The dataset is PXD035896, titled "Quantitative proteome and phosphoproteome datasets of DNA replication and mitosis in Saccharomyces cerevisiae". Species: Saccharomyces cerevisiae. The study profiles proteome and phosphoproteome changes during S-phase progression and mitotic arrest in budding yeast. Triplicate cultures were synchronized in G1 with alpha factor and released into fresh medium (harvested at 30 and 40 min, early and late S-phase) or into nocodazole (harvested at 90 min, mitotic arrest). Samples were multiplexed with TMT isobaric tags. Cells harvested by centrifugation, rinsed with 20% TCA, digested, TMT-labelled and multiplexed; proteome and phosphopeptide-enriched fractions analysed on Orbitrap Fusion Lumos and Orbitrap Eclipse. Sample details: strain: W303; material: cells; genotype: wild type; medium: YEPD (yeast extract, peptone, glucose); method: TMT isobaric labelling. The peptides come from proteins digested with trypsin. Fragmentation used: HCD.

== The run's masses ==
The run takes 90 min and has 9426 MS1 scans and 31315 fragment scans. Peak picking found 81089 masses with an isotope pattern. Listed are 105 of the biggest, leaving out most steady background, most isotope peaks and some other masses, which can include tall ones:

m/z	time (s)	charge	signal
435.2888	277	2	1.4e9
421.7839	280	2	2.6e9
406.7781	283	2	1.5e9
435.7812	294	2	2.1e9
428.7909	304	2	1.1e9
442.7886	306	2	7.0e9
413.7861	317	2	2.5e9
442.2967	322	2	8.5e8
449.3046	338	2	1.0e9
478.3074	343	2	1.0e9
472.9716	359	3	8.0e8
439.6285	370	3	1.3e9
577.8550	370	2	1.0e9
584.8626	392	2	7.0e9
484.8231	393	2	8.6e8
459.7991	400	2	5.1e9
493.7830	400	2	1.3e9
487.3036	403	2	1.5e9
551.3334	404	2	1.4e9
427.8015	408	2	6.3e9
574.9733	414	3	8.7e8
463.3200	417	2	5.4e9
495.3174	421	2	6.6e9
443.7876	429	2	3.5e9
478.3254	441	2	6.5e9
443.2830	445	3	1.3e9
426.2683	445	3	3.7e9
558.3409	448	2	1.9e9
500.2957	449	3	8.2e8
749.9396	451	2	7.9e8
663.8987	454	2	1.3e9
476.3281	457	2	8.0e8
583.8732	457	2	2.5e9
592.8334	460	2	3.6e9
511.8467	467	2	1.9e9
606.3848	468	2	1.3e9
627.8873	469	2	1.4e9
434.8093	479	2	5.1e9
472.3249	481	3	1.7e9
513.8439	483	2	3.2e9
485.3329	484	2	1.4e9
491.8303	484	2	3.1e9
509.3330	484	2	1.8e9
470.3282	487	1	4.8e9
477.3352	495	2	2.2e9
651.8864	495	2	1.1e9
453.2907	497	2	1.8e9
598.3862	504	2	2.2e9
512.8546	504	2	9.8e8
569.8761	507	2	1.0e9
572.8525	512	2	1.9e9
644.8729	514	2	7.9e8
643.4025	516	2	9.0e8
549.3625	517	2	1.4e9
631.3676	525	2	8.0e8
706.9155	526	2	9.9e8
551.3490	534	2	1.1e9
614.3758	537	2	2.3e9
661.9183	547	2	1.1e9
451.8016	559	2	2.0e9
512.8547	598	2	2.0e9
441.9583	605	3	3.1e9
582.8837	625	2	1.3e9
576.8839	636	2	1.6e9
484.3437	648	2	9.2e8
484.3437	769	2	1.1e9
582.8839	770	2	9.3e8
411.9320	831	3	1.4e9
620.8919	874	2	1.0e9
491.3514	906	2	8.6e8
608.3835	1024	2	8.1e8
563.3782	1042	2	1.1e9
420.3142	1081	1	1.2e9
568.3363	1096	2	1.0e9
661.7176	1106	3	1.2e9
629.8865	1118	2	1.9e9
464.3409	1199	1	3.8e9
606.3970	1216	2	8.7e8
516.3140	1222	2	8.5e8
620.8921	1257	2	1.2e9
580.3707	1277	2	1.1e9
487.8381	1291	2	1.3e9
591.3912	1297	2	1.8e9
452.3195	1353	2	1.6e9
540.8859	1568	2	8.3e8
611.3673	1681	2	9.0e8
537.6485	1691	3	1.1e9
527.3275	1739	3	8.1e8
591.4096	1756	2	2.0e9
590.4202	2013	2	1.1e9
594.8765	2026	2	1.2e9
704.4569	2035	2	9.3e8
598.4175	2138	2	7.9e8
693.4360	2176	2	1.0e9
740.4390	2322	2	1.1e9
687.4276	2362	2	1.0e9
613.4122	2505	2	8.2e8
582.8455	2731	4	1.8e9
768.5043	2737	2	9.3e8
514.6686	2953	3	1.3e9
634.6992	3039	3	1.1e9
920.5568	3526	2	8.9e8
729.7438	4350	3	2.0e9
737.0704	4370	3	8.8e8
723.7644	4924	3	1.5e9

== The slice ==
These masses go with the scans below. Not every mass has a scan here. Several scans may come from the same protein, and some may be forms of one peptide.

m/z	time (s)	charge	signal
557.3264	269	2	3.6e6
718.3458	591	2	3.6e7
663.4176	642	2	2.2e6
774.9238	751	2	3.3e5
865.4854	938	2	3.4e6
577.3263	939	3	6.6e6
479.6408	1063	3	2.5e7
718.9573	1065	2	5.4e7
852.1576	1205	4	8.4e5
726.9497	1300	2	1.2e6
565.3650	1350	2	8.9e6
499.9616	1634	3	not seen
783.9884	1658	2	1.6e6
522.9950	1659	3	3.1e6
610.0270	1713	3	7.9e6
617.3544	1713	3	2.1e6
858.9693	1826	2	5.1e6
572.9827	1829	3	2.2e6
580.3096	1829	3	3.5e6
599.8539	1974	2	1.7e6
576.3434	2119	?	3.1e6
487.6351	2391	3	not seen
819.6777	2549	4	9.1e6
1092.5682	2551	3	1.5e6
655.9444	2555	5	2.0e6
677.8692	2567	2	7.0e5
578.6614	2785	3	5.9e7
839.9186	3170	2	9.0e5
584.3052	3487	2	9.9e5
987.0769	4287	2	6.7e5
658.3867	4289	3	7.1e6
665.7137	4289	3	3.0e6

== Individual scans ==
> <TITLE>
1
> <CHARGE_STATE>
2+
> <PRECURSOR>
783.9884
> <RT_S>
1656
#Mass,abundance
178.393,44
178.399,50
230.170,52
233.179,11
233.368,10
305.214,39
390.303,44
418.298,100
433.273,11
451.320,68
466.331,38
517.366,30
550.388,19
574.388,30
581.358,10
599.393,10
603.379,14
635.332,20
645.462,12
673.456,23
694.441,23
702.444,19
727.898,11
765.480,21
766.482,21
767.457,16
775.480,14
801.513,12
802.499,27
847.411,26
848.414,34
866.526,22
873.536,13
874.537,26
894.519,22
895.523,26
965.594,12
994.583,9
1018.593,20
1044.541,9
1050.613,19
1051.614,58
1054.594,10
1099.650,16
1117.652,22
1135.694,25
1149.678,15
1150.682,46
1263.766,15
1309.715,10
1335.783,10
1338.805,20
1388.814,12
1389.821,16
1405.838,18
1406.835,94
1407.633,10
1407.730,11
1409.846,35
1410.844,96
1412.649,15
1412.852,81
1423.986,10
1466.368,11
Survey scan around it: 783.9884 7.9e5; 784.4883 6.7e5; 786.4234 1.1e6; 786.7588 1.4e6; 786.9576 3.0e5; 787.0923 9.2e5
Assigned peaks: {"418.298": "b1", "451.320": "y1", "390.303": "a1", "305.214": "intact tag", "517.366": "b2", "574.388": "b3", "802.499": "b5", "694.441": "y4", "673.456": "b4", "894.519": "y6", "765.480": "y5", "766.482": "y5 isotope", "1050.613": "y8", "550.388": "y2", "1149.678": "y9", "775.480": "precursor-17^2", "873.536": "b6", "645.462": "a4"}
Proposed sequence: [TMTpro]-LVGVEAGSVK[TMTpro] (confidence 0.99)

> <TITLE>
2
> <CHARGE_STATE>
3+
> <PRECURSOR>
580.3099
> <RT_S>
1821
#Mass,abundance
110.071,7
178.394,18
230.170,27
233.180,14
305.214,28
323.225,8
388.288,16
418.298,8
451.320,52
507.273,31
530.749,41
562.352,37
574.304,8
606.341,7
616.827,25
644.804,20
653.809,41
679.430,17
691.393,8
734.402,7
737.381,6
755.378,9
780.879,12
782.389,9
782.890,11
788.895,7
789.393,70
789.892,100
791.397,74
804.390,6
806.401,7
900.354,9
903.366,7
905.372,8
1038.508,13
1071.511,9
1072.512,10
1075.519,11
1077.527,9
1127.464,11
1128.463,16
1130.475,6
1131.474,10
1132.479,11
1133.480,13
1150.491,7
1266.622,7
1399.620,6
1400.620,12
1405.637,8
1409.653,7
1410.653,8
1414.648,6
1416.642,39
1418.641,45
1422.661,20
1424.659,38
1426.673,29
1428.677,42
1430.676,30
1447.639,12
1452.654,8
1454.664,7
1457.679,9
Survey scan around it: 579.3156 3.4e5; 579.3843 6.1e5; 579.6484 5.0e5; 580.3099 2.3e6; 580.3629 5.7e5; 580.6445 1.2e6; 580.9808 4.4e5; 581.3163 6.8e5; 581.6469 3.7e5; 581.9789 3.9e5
Assigned peaks: {"451.320": "y1", "507.273": "b2", "305.214": "intact tag", "616.827": "y8^2", "679.430": "y3", "574.304": "precursor-18^3", "806.401": "b5-18", "606.341": "b3", "737.381": "b4"}
Proposed sequence: [TMTpro]-SDVMSVDIDK[TMTpro], carrying a sodium ion in place of a proton (+21.982 Da) at an undetermined site (confidence 0.40)

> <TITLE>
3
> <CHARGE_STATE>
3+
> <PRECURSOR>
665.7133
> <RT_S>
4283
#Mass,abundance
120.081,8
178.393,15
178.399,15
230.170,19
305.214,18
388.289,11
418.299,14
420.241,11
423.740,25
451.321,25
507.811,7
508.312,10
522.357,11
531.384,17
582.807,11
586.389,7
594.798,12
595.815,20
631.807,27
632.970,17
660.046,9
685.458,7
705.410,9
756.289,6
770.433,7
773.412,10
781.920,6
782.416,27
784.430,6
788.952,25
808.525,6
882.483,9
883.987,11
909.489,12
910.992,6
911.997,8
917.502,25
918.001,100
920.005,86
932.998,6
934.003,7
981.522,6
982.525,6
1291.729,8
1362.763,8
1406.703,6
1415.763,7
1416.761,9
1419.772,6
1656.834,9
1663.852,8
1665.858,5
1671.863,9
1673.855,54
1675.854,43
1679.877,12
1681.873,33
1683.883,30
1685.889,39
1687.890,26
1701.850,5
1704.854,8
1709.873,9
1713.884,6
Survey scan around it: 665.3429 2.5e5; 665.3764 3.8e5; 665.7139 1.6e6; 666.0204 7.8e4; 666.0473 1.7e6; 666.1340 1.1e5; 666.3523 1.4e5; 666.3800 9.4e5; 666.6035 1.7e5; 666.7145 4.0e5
Assigned peaks: none made
Proposed sequence: none found

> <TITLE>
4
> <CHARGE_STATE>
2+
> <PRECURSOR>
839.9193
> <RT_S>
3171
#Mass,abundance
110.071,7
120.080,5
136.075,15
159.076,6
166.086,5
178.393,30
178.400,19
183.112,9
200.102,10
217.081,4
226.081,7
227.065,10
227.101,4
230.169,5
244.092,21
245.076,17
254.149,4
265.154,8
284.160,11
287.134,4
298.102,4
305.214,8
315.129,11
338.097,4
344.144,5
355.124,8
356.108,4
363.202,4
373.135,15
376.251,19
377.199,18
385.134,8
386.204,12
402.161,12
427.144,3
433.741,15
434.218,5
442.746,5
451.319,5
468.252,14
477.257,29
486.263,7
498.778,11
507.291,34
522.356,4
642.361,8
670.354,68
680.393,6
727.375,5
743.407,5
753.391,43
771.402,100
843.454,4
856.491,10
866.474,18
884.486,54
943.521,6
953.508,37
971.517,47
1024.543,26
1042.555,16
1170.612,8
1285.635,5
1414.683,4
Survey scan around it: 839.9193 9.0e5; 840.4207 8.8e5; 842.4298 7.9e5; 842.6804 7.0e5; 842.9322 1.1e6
Assigned peaks: {"771.402": "b4", "670.354": "b3", "884.486": "b5", "971.517": "b6", "753.391": "b4-18", "953.508": "b6-18", "507.291": "b2", "1024.543": "b7-18", "244.092": "int QD", "376.251": "b1", "866.474": "b5-18", "245.076": "int DE", "1042.555": "b7", "373.135": "int QDE", "136.075": "imm(Y)", "402.161": "int SAQD", "315.129": "int AQD", "200.102": "int AQ", "856.491": "a5", "227.065": "int DE-18", "305.214": "intact tag", "1170.612": "b8", "642.361": "a3", "265.154": "y2", "355.124": "int QDE-18", "943.521": "a6", "159.076": "int SA", "1285.635": "b9", "166.086": "y1", "743.407": "a4", "120.080": "imm(F)", "344.144": "int DEV", "217.081": "int DE-28", "1414.683": "b10", "287.134": "int SAQ"}
Proposed sequence: [TMTpro]-AMYTLSAQDEVF (confidence 0.99)

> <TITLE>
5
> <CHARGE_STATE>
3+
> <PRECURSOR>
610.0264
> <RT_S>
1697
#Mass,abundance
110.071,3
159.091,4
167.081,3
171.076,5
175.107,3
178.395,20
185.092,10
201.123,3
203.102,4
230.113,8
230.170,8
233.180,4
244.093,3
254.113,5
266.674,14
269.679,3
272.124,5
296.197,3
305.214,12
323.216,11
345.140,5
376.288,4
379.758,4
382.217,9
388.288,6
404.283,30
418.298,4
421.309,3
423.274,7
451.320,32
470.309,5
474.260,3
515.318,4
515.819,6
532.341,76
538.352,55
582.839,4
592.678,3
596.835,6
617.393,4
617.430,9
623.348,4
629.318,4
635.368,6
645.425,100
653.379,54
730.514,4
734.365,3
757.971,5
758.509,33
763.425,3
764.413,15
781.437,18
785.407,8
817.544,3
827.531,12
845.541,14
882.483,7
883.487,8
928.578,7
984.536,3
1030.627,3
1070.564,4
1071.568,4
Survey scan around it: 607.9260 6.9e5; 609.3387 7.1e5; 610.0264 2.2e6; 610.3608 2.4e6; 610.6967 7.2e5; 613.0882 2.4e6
Assigned peaks: {"645.425": "b3", "532.341": "b2", "538.352": "y2", "653.379": "y3", "758.509": "b4", "451.320": "y1", "404.283": "b1", "781.437": "y4", "764.413": "y4-17", "845.541": "b5", "827.531": "b5-18", "305.214": "intact tag", "185.092": "int TT-18", "382.217": "y4-18^2", "617.430": "a3", "230.113": "int TQ", "883.487": "y5 isotope", "882.483": "y5", "928.578": "b6-18", "635.368": "y3-18", "345.140": "int TQD", "1071.568": "y7 isotope", "376.288": "a1", "203.102": "int TT", "730.514": "a4", "1070.564": "y7", "515.318": "b2-17", "175.107": "int TT-28", "244.093": "int QD", "201.123": "int LS", "763.425": "y4-18", "269.679": "y2^2", "817.544": "a5"}
Proposed sequence: [TMTpro]-VQLLSTTQDSK[TMTpro] (confidence 0.99)

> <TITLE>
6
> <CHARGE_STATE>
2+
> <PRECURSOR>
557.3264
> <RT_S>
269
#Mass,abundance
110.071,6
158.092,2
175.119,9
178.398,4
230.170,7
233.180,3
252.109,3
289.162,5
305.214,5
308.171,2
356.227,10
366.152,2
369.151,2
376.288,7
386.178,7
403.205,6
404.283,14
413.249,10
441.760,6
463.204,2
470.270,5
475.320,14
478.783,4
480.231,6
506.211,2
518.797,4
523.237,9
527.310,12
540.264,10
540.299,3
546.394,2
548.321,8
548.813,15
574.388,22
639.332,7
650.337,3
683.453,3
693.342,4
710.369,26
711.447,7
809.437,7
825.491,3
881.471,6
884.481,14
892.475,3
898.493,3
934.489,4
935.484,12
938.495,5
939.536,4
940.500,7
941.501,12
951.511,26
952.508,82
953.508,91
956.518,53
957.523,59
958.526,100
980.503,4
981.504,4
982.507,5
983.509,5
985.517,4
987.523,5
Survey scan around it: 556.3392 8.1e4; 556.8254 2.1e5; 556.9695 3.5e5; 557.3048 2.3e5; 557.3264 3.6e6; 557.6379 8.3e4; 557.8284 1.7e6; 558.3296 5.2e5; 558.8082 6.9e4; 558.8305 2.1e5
Assigned peaks: {"710.369": "y7", "574.388": "b3", "548.813": "precursor-17^2", "404.283": "b1", "475.320": "b2", "540.264": "y5", "413.249": "b5^2", "356.227": "b4^2", "523.237": "y5-17", "175.119": "y1", "548.321": "precursor-18^2", "376.288": "a1", "386.178": "y4-17", "711.447": "b4", "639.332": "y6", "403.205": "y4", "441.760": "b6^2", "110.071": "imm(H)", "470.270": "b7^2", "305.214": "intact tag", "289.162": "y3", "939.536": "b7", "693.342": "y7-17", "683.453": "a4", "825.491": "b5", "158.092": "y1-17", "308.171": "int AVH", "546.394": "a3", "366.152": "int HNGG"}
Proposed sequence: [TMTpro]-VAVHNGGR (confidence 0.99)

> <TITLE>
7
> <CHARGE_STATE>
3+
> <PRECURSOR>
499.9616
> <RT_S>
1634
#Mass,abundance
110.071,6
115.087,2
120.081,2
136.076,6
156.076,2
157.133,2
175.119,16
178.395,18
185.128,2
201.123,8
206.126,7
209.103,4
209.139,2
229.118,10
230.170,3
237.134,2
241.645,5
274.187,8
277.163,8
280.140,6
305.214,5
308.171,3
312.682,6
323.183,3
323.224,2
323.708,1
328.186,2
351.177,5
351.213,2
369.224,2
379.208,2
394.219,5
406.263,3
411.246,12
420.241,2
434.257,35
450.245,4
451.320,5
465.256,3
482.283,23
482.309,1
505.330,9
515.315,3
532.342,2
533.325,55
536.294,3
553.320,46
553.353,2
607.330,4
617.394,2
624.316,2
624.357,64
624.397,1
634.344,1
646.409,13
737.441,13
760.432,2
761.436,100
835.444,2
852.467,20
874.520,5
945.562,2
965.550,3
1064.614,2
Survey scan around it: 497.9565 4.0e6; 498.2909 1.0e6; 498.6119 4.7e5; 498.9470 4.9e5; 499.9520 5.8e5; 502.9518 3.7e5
Assigned peaks: {"761.436": "b4", "624.357": "y6", "533.325": "b2", "553.320": "y5", "434.257": "b1", "482.283": "y4", "852.467": "y8", "175.119": "y1", "737.441": "y7", "646.409": "b3", "411.246": "y3", "229.118": "int LD", "505.330": "a2", "201.123": "int LD-28", "277.163": "y5^2", "274.187": "y2", "206.126": "y3^2", "110.071": "imm(H)", "280.140": "int AAH", "312.682": "y6^2", "241.645": "y4^2", "394.219": "y3-17", "874.520": "b5", "351.177": "int AAAH", "305.214": "intact tag", "607.330": "y6-17", "209.103": "int AH", "536.294": "y5-17", "515.315": "b2-18", "965.550": "y9", "465.256": "y4-17", "406.263": "a1", "308.171": "int AHV", "237.134": "int HV", "369.224": "y7^2", "328.186": "int VLD", "157.133": "int IA-28", "209.139": "int HV-28", "835.444": "y8-17", "945.562": "b6", "185.128": "int IA", "1064.614": "y10", "379.208": "int AAHV"}
Proposed sequence: [TMTpro]-EVLDIAAAHVR (confidence 0.99)

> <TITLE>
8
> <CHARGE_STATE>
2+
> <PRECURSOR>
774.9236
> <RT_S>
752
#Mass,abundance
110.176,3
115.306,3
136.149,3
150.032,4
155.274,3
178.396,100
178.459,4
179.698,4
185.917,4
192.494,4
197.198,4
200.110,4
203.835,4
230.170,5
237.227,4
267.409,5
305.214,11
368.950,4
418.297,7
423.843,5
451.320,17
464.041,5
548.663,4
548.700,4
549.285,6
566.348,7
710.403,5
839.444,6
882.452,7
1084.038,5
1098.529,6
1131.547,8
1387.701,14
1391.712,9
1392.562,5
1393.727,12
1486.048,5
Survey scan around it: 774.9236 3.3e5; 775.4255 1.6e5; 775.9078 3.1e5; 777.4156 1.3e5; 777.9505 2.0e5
Assigned peaks: {"451.320": "y1", "305.214": "intact tag", "1131.547": "y7", "418.297": "b1", "566.348": "y2", "882.452": "b5", "1098.529": "b7", "839.444": "y5", "710.403": "b3"}
Proposed sequence: [TMTpro]-LYEGDTDK[TMTpro] (confidence 0.95)

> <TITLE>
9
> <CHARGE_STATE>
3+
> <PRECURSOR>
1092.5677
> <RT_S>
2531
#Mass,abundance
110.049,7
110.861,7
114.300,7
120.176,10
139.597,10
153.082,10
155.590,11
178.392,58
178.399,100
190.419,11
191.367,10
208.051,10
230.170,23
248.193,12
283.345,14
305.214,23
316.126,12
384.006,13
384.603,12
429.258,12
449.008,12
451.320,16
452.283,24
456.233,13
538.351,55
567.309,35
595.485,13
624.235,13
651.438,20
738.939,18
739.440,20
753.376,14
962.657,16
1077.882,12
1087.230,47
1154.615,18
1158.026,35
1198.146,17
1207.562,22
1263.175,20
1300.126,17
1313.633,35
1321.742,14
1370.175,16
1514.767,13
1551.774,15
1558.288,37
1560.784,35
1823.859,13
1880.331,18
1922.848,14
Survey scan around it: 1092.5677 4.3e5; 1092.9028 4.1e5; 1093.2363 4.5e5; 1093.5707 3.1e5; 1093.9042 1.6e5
Assigned peaks: {"538.351": "y2", "567.309": "b2", "452.283": "b1", "305.214": "intact tag", "651.438": "y3", "739.440": "y10^2 isotope", "738.939": "y10^2", "962.657": "y6", "451.320": "y1", "753.376": "b4"}
Proposed sequence: [TMTpro]-FDADESQASASAVTDRQDDVLVISK[TMTpro] (confidence 0.90)

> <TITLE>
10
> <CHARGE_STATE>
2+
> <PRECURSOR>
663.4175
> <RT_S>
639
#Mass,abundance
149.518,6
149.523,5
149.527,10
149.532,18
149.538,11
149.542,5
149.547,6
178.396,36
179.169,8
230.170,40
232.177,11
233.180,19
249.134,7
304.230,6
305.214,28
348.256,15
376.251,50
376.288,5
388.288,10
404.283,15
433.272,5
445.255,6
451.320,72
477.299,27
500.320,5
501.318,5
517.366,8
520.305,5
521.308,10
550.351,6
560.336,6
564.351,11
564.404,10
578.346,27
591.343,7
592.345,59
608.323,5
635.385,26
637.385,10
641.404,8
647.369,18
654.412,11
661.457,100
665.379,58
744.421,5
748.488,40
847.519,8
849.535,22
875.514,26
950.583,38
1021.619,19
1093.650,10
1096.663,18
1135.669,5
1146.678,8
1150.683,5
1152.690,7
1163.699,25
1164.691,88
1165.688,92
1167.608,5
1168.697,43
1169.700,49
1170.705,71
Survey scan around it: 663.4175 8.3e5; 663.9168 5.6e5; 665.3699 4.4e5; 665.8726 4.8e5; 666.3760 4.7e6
Assigned peaks: {"661.457": "y3", "451.320": "y1", "665.379": "b4", "376.251": "b1", "748.488": "y4", "950.583": "y6", "305.214": "intact tag", "578.346": "b3", "477.299": "b2", "875.514": "b6", "849.535": "y5", "647.369": "b4-18", "348.256": "a1", "654.412": "precursor-18^2", "564.404": "y2", "637.385": "a4", "847.519": "a6", "560.336": "b3-18", "550.351": "a3", "744.421": "b5-18"}
Proposed sequence: [TMTpro]-ATTSPLK[TMTpro] (confidence 0.99)

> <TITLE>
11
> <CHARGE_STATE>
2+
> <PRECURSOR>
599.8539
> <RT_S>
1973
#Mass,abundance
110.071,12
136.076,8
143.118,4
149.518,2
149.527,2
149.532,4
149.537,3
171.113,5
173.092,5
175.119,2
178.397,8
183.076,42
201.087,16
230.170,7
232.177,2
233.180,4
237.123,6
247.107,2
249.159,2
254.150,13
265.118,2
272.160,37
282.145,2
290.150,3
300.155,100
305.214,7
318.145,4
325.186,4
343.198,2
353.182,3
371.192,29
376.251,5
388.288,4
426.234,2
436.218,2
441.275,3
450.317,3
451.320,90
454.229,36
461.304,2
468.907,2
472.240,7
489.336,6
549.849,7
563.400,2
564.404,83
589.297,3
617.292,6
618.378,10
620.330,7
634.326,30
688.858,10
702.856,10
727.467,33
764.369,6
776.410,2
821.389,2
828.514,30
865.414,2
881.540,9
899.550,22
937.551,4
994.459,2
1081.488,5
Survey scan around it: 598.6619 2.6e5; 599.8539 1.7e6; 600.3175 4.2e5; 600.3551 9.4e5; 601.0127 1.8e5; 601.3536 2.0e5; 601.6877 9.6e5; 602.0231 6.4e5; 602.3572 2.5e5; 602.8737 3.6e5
Assigned peaks: {"300.155": "b3", "451.320": "y1", "564.404": "y2", "183.076": "b2-18", "272.160": "a3", "454.229": "b5-18", "727.467": "y3", "828.514": "y4", "371.192": "b4", "899.550": "y5", "201.087": "b2", "881.540": "y5-18", "136.076": "imm(Y)", "472.240": "b5", "305.214": "intact tag", "237.123": "int TY-28", "617.292": "b6-18", "171.113": "int AV", "173.092": "a2", "143.118": "int AV-28", "441.275": "y5-18^2", "353.182": "b4-18", "265.118": "int TY", "282.145": "b3-18", "343.198": "a4", "247.107": "int TY-18"}
Proposed sequence: [Acetyl]-SAVATYLK[TMTpro] (confidence 0.99)

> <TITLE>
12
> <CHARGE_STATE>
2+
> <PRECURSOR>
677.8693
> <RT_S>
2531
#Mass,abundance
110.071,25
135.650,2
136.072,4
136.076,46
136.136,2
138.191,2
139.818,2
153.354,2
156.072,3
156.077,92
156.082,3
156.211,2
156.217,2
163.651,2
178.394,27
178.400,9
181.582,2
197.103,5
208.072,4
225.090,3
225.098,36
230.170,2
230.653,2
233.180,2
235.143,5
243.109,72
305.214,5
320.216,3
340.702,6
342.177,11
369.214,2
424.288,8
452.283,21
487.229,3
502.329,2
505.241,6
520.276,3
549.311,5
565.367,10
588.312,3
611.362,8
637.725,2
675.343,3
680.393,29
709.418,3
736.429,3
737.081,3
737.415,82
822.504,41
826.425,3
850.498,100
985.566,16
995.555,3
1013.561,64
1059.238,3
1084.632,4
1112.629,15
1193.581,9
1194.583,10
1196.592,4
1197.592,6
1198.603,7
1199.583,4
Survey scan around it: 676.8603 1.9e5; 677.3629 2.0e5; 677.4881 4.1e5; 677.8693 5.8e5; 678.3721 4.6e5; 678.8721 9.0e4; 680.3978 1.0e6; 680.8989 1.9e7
Assigned peaks: {"850.498": "b5", "156.077": "y1", "737.415": "b4", "243.109": "y2", "1013.561": "b6", "136.076": "imm(Y)", "822.504": "a5", "225.098": "y2-18", "680.393": "b3", "110.071": "imm(H)", "452.283": "b1", "985.566": "a6", "1112.629": "b7", "342.177": "y3", "565.367": "b2", "424.288": "a1", "505.241": "y4", "305.214": "intact tag", "1084.632": "a7", "709.418": "a4", "995.555": "b6-18", "675.343": "y6", "487.229": "y4-18"}
Proposed sequence: [TMTpro]-FLDGIYVSH (confidence 0.99)

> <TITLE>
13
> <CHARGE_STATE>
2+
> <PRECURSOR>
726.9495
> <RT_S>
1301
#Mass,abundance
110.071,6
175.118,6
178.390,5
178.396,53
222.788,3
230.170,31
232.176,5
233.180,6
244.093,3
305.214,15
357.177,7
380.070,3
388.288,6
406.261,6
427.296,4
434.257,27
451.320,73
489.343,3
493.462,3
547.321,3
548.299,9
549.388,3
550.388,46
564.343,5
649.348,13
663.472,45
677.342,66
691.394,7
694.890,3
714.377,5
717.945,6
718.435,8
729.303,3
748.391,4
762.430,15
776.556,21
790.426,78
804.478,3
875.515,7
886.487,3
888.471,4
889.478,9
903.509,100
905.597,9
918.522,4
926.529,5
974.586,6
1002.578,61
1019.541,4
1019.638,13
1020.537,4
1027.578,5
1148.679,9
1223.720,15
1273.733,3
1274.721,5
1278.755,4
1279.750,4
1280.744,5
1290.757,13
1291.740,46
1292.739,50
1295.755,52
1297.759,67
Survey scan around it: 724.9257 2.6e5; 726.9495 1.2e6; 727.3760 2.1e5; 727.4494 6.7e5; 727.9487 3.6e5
Assigned peaks: {"903.509": "b5", "790.426": "b4", "451.320": "y1", "677.342": "b3", "1002.578": "b6", "550.388": "y2", "663.472": "y3", "434.257": "b1", "776.556": "y4", "762.430": "a4", "305.214": "intact tag", "1019.638": "y6", "649.348": "a3", "905.597": "y5", "548.299": "b2", "718.435": "precursor-17^2", "357.177": "int NEI", "875.515": "a5", "717.945": "precursor-18^2", "974.586": "a6", "406.261": "a1", "244.093": "int NE", "886.487": "b5-17"}
Proposed sequence: [TMTpro]-ENEILVK[TMTpro] (confidence 0.99)

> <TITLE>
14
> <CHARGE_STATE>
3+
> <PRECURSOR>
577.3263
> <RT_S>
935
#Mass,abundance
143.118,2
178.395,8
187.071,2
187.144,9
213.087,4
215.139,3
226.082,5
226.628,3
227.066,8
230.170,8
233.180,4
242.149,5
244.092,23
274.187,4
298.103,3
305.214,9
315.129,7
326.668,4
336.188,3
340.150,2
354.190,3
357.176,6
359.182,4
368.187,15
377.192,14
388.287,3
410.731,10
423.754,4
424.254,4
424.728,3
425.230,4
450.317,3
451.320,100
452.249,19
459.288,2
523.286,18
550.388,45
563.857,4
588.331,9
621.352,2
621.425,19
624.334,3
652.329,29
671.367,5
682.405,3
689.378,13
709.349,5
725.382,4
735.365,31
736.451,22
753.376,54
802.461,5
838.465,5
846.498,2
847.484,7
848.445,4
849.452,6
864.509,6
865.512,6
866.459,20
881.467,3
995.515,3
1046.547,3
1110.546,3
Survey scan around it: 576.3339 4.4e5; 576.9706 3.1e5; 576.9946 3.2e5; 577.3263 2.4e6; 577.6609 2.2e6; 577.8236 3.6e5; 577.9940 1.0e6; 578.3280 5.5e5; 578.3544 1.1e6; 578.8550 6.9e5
Assigned peaks: {"451.320": "y1", "753.376": "b4", "550.388": "y2", "735.365": "b4-18", "652.329": "b3", "244.092": "int QD", "736.451": "y4", "866.459": "b5", "621.425": "y3", "452.249": "b1", "523.286": "b2", "689.378": "b4-64", "588.331": "b3-64", "305.214": "intact tag", "187.144": "int TI-28", "315.129": "int QDA", "847.484": "y5-17", "865.512": "y5 isotope", "357.176": "int IQD", "864.509": "y5", "242.149": "int IQ", "802.461": "b5-64", "838.465": "a5", "424.254": "a1", "848.445": "b5-18", "725.382": "a4", "423.754": "y5-18^2", "215.139": "int TI", "624.334": "a3", "459.288": "b2-64", "846.498": "y5-18", "187.071": "int DA"}
Proposed sequence: [TMTpro]-M[Oxidation]AETIQDAVK[TMTpro] (confidence 0.99)

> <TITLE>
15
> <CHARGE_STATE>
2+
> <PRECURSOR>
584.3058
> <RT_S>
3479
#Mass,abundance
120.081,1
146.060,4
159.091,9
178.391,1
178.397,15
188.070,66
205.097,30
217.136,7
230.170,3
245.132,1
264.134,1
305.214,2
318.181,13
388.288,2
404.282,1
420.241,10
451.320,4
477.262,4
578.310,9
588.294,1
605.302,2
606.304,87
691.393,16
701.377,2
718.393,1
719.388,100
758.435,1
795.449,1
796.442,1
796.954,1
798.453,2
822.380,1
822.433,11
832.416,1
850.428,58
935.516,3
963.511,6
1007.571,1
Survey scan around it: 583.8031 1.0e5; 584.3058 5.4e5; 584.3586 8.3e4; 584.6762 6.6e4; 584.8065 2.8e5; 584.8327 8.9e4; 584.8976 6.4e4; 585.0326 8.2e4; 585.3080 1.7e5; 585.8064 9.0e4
Assigned peaks: {"719.388": "b4", "606.304": "b3", "850.428": "b5", "205.097": "y1", "691.393": "a4", "318.181": "y2", "822.433": "a5", "420.241": "b1", "578.310": "a3", "159.091": "imm(W)", "217.136": "int IM-28", "963.511": "b6", "477.262": "b2", "935.516": "a6", "305.214": "intact tag", "701.377": "b4-18", "245.132": "int IM", "588.294": "b3-18", "832.416": "b5-18"}
Proposed sequence: [TMTpro]-DGEIMLW (confidence 0.99)

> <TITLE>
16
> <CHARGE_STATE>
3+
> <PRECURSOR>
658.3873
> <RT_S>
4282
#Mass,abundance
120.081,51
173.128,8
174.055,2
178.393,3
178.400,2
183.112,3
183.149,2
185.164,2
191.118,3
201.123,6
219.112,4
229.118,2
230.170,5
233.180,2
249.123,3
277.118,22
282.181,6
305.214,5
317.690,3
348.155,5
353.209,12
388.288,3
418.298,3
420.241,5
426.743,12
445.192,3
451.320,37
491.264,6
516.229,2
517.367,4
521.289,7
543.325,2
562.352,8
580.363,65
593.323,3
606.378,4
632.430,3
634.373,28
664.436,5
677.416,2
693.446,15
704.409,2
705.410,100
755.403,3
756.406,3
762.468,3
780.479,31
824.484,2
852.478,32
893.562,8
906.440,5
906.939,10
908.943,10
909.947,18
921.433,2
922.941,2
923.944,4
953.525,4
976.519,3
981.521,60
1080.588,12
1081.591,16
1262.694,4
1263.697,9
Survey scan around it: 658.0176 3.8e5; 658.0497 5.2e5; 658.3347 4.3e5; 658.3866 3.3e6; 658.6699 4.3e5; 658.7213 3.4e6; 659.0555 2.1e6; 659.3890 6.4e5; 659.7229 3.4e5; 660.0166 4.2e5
Assigned peaks: {"705.410": "b4", "580.363": "y2", "981.521": "b6", "120.081": "imm(F)", "451.320": "y1", "852.478": "b5", "780.479": "y4", "634.373": "b3", "277.118": "int FE", "1081.591": "b7 isotope", "693.446": "y3", "1080.588": "b7", "173.128": "int LS-28", "893.562": "y5", "562.352": "y2-18", "521.289": "b2", "201.123": "int LS", "305.214": "intact tag", "420.241": "b1", "348.155": "int AFE", "953.525": "a6", "1262.694": "b9-18", "606.378": "a3", "219.112": "int AF", "183.112": "int LS-18", "762.468": "y4-18", "191.118": "int AF-28", "249.123": "int FE-28", "677.416": "a4", "229.118": "int EV", "824.484": "a5"}
Proposed sequence: [TMTpro]-DTLAFEVLSIEK[TMTpro] (confidence 0.99)

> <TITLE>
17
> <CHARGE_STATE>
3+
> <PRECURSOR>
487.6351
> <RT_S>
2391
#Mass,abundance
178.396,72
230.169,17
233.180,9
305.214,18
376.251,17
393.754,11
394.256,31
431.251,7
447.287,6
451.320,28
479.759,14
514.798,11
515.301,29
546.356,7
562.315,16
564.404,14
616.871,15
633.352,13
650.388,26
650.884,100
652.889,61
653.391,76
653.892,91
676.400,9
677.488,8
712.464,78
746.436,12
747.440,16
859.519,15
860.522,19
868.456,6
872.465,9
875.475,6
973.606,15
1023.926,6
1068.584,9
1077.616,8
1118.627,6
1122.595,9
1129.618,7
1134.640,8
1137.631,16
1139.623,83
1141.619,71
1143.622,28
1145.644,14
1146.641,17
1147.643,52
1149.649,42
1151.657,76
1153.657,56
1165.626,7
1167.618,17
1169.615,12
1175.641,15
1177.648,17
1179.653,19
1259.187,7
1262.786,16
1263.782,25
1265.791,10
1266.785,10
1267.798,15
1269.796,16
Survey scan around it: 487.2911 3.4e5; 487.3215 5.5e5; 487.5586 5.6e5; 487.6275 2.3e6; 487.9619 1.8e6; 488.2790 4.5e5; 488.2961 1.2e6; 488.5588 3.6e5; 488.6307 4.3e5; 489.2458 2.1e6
Assigned peaks: none made
Proposed sequence: no peptide assigned

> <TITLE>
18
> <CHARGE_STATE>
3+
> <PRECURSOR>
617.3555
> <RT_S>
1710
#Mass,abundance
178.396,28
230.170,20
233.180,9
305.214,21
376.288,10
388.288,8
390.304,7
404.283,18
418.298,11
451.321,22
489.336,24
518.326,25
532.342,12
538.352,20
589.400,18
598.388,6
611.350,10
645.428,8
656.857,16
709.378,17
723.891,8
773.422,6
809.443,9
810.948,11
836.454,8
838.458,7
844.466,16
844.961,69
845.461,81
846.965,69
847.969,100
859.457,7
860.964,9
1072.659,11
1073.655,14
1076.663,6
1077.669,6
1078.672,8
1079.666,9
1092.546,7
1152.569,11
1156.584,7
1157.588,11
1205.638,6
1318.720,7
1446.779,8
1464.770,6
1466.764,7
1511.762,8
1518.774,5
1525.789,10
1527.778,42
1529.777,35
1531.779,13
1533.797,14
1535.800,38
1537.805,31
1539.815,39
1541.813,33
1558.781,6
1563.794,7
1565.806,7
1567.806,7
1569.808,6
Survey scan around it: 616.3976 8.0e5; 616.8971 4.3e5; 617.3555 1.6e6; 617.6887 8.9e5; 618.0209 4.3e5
Assigned peaks: {"451.321": "y1", "305.214": "intact tag", "538.352": "y2", "404.283": "b1", "532.342": "b2", "611.350": "precursor-18^3", "376.288": "a1", "1446.779": "y10", "723.891": "y10^2", "645.428": "b3", "1318.720": "y9", "1092.546": "y7", "1205.638": "y8"}
Proposed sequence: [TMTpro]-VQLLSTTQDSK[TMTpro] and a sodium ion in place of a proton (+21.982 Da), position not fixed by the fragments (confidence 0.40)

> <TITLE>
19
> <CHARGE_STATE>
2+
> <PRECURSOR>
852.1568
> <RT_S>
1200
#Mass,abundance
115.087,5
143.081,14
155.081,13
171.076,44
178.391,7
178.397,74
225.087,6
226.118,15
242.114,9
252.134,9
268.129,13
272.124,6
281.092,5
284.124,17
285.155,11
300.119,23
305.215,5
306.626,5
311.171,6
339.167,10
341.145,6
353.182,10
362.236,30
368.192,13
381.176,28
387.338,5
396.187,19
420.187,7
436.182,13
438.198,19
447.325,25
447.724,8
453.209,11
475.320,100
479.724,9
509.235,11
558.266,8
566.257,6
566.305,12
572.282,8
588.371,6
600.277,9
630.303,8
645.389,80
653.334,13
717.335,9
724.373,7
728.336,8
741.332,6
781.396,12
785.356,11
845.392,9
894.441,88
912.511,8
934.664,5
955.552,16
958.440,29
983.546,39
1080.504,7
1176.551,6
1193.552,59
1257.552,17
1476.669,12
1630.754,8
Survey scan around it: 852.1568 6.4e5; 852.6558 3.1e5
Assigned peaks: none made
Proposed sequence: unassigned

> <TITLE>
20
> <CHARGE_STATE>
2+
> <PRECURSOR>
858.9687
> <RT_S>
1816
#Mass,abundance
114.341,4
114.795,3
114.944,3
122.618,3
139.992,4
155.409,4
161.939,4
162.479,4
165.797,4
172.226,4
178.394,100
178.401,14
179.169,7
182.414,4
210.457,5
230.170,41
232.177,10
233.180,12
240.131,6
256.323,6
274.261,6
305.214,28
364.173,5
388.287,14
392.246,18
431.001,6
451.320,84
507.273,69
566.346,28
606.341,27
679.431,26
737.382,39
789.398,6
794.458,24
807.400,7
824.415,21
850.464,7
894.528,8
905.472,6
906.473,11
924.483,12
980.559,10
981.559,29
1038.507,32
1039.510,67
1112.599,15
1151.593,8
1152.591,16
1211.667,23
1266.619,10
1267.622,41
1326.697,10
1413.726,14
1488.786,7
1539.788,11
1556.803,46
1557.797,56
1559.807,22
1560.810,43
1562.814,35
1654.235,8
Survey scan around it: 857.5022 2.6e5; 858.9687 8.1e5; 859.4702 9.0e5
Assigned peaks: {"451.320": "y1", "507.273": "b2", "737.382": "b4", "1038.507": "b7", "566.346": "y2", "305.214": "intact tag", "606.341": "b3", "679.431": "y3", "794.458": "y4", "824.415": "b5", "392.246": "b1", "1266.619": "b9", "980.559": "y6", "1151.593": "b8", "850.464": "precursor-17^2", "905.472": "b6-18"}
Proposed sequence: [TMTpro]-SDVMSVDIDK[TMTpro] (confidence 0.99)

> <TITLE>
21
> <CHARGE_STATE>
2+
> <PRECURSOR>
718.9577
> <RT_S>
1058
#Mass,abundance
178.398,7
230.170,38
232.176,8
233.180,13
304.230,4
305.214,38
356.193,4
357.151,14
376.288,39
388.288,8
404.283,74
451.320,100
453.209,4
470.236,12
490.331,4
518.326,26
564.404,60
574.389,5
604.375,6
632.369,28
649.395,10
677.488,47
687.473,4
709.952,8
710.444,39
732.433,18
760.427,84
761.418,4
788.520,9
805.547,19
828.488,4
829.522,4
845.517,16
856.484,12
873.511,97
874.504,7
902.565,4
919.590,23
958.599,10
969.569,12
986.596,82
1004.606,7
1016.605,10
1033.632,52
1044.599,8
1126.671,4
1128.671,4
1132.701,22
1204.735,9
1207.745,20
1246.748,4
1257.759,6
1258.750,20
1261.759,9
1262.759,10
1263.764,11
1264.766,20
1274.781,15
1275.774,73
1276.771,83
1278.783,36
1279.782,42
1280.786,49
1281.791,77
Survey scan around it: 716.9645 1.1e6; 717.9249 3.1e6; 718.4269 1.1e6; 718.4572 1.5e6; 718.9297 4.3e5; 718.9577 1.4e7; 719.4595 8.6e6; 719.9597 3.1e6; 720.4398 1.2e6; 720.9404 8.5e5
Assigned peaks: {"451.320": "y1", "873.511": "b5", "760.427": "b4", "986.596": "b6", "404.283": "b1", "564.404": "y2", "1033.632": "y6", "677.488": "y3", "376.288": "a1", "710.444": "precursor-17^2", "305.214": "intact tag", "632.369": "b3", "518.326": "b2", "919.590": "y5", "805.547": "y4", "732.433": "a4", "845.517": "a5", "357.151": "int NNQ", "470.236": "int NNQL", "969.569": "b6-17", "856.484": "b5-17", "1016.605": "y6-17", "958.599": "a6", "788.520": "y4-17", "709.952": "precursor-18^2", "604.375": "a3", "902.565": "y5-17", "356.193": "int NQL", "490.331": "a2"}
Proposed sequence: [TMTpro]-VNNQLIK[TMTpro] (confidence 0.99)

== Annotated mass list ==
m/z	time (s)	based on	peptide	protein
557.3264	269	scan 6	[TMTpro]-VAVHNGGR	RPL9A
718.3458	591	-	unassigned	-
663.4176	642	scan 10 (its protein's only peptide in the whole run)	[TMTpro]-ATTSPLK[TMTpro]	GLE2 (rests on one peptide)
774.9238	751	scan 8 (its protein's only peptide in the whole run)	[TMTpro]-LYEGDTDK[TMTpro]	VPH1 (rests on one peptide)
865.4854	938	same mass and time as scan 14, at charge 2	[TMTpro]-M[Oxidation]AETIQDAVK[TMTpro]	IMP3
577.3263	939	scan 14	[TMTpro]-M[Oxidation]AETIQDAVK[TMTpro]	IMP3
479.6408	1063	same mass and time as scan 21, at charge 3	[TMTpro]-VNNQLIK[TMTpro]	RPL9A (or a close relative)
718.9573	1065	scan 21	[TMTpro]-VNNQLIK[TMTpro]	RPL9A (or a close relative)
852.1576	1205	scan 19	unassigned	-
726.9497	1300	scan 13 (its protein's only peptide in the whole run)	[TMTpro]-ENEILVK[TMTpro]	MRP2 (rests on one peptide)
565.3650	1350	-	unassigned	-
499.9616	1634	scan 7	[TMTpro]-EVLDIAAAHVR	MAP1
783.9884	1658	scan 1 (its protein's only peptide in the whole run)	[TMTpro]-LVGVEAGSVK[TMTpro]	AHA1 (rests on one peptide)
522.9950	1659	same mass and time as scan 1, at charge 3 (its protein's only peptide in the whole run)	[TMTpro]-LVGVEAGSVK[TMTpro]	AHA1 (rests on one peptide)
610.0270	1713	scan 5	[TMTpro]-VQLLSTTQDSK[TMTpro]	BUD21
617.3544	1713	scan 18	[TMTpro]-VQLLSTTQDSK[TMTpro] and a sodium ion in place of a proton (+21.982 Da), position not fixed by the fragments (only a guess)	BUD21, if the peptide is right
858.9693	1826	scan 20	[TMTpro]-SDVMSVDIDK[TMTpro]	ASC1
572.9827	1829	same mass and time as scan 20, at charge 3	[TMTpro]-SDVMSVDIDK[TMTpro]	ASC1
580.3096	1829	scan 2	[TMTpro]-SDVMSVDIDK[TMTpro] with a sodium ion in place of a proton (+21.982 Da); the site is not settled (only a guess)	ASC1, if the peptide is right
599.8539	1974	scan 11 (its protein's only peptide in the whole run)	[Acetyl]-SAVATYLK[TMTpro]	HBN1 (rests on one peptide)
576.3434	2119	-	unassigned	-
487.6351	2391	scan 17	unassigned	-
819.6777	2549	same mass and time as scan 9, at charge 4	[TMTpro]-FDADESQASASAVTDRQDDVLVISK[TMTpro]	BUD21
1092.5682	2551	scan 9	[TMTpro]-FDADESQASASAVTDRQDDVLVISK[TMTpro]	BUD21
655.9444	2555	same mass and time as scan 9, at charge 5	[TMTpro]-FDADESQASASAVTDRQDDVLVISK[TMTpro]	BUD21
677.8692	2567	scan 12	[TMTpro]-FLDGIYVSH	RPL9A (or a close relative)
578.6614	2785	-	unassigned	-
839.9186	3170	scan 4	[TMTpro]-AMYTLSAQDEVF	ASC1
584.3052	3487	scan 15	[TMTpro]-DGEIMLW	ASC1
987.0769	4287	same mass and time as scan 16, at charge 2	[TMTpro]-DTLAFEVLSIEK[TMTpro]	ARD1
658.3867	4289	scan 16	[TMTpro]-DTLAFEVLSIEK[TMTpro]	ARD1
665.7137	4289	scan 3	unassigned	-

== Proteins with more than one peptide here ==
- Scans 4, 15 and 20: 3 peptides of Small ribosomal subunit protein RACK1 (ASC1, P38011). These scans cover residues 108-117, 217-223 and 230-241 of its 319 residues. Scan 2 may belong here too.
- Scans 5 and 9: 2 peptides of U3 small nucleolar RNA-associated protein 16 (BUD21, Q08492). These scans cover residues 8-32 and 178-188 of its 214 residues. Scan 18 may belong here too.
- Scans 6, 12 and 21: 3 peptides of Large ribosomal subunit protein uL6A (RPL9A, P05738). These scans cover residues 48-62 and 175-183 of its 191 residues. 2 of the peptides could also come from a close relative.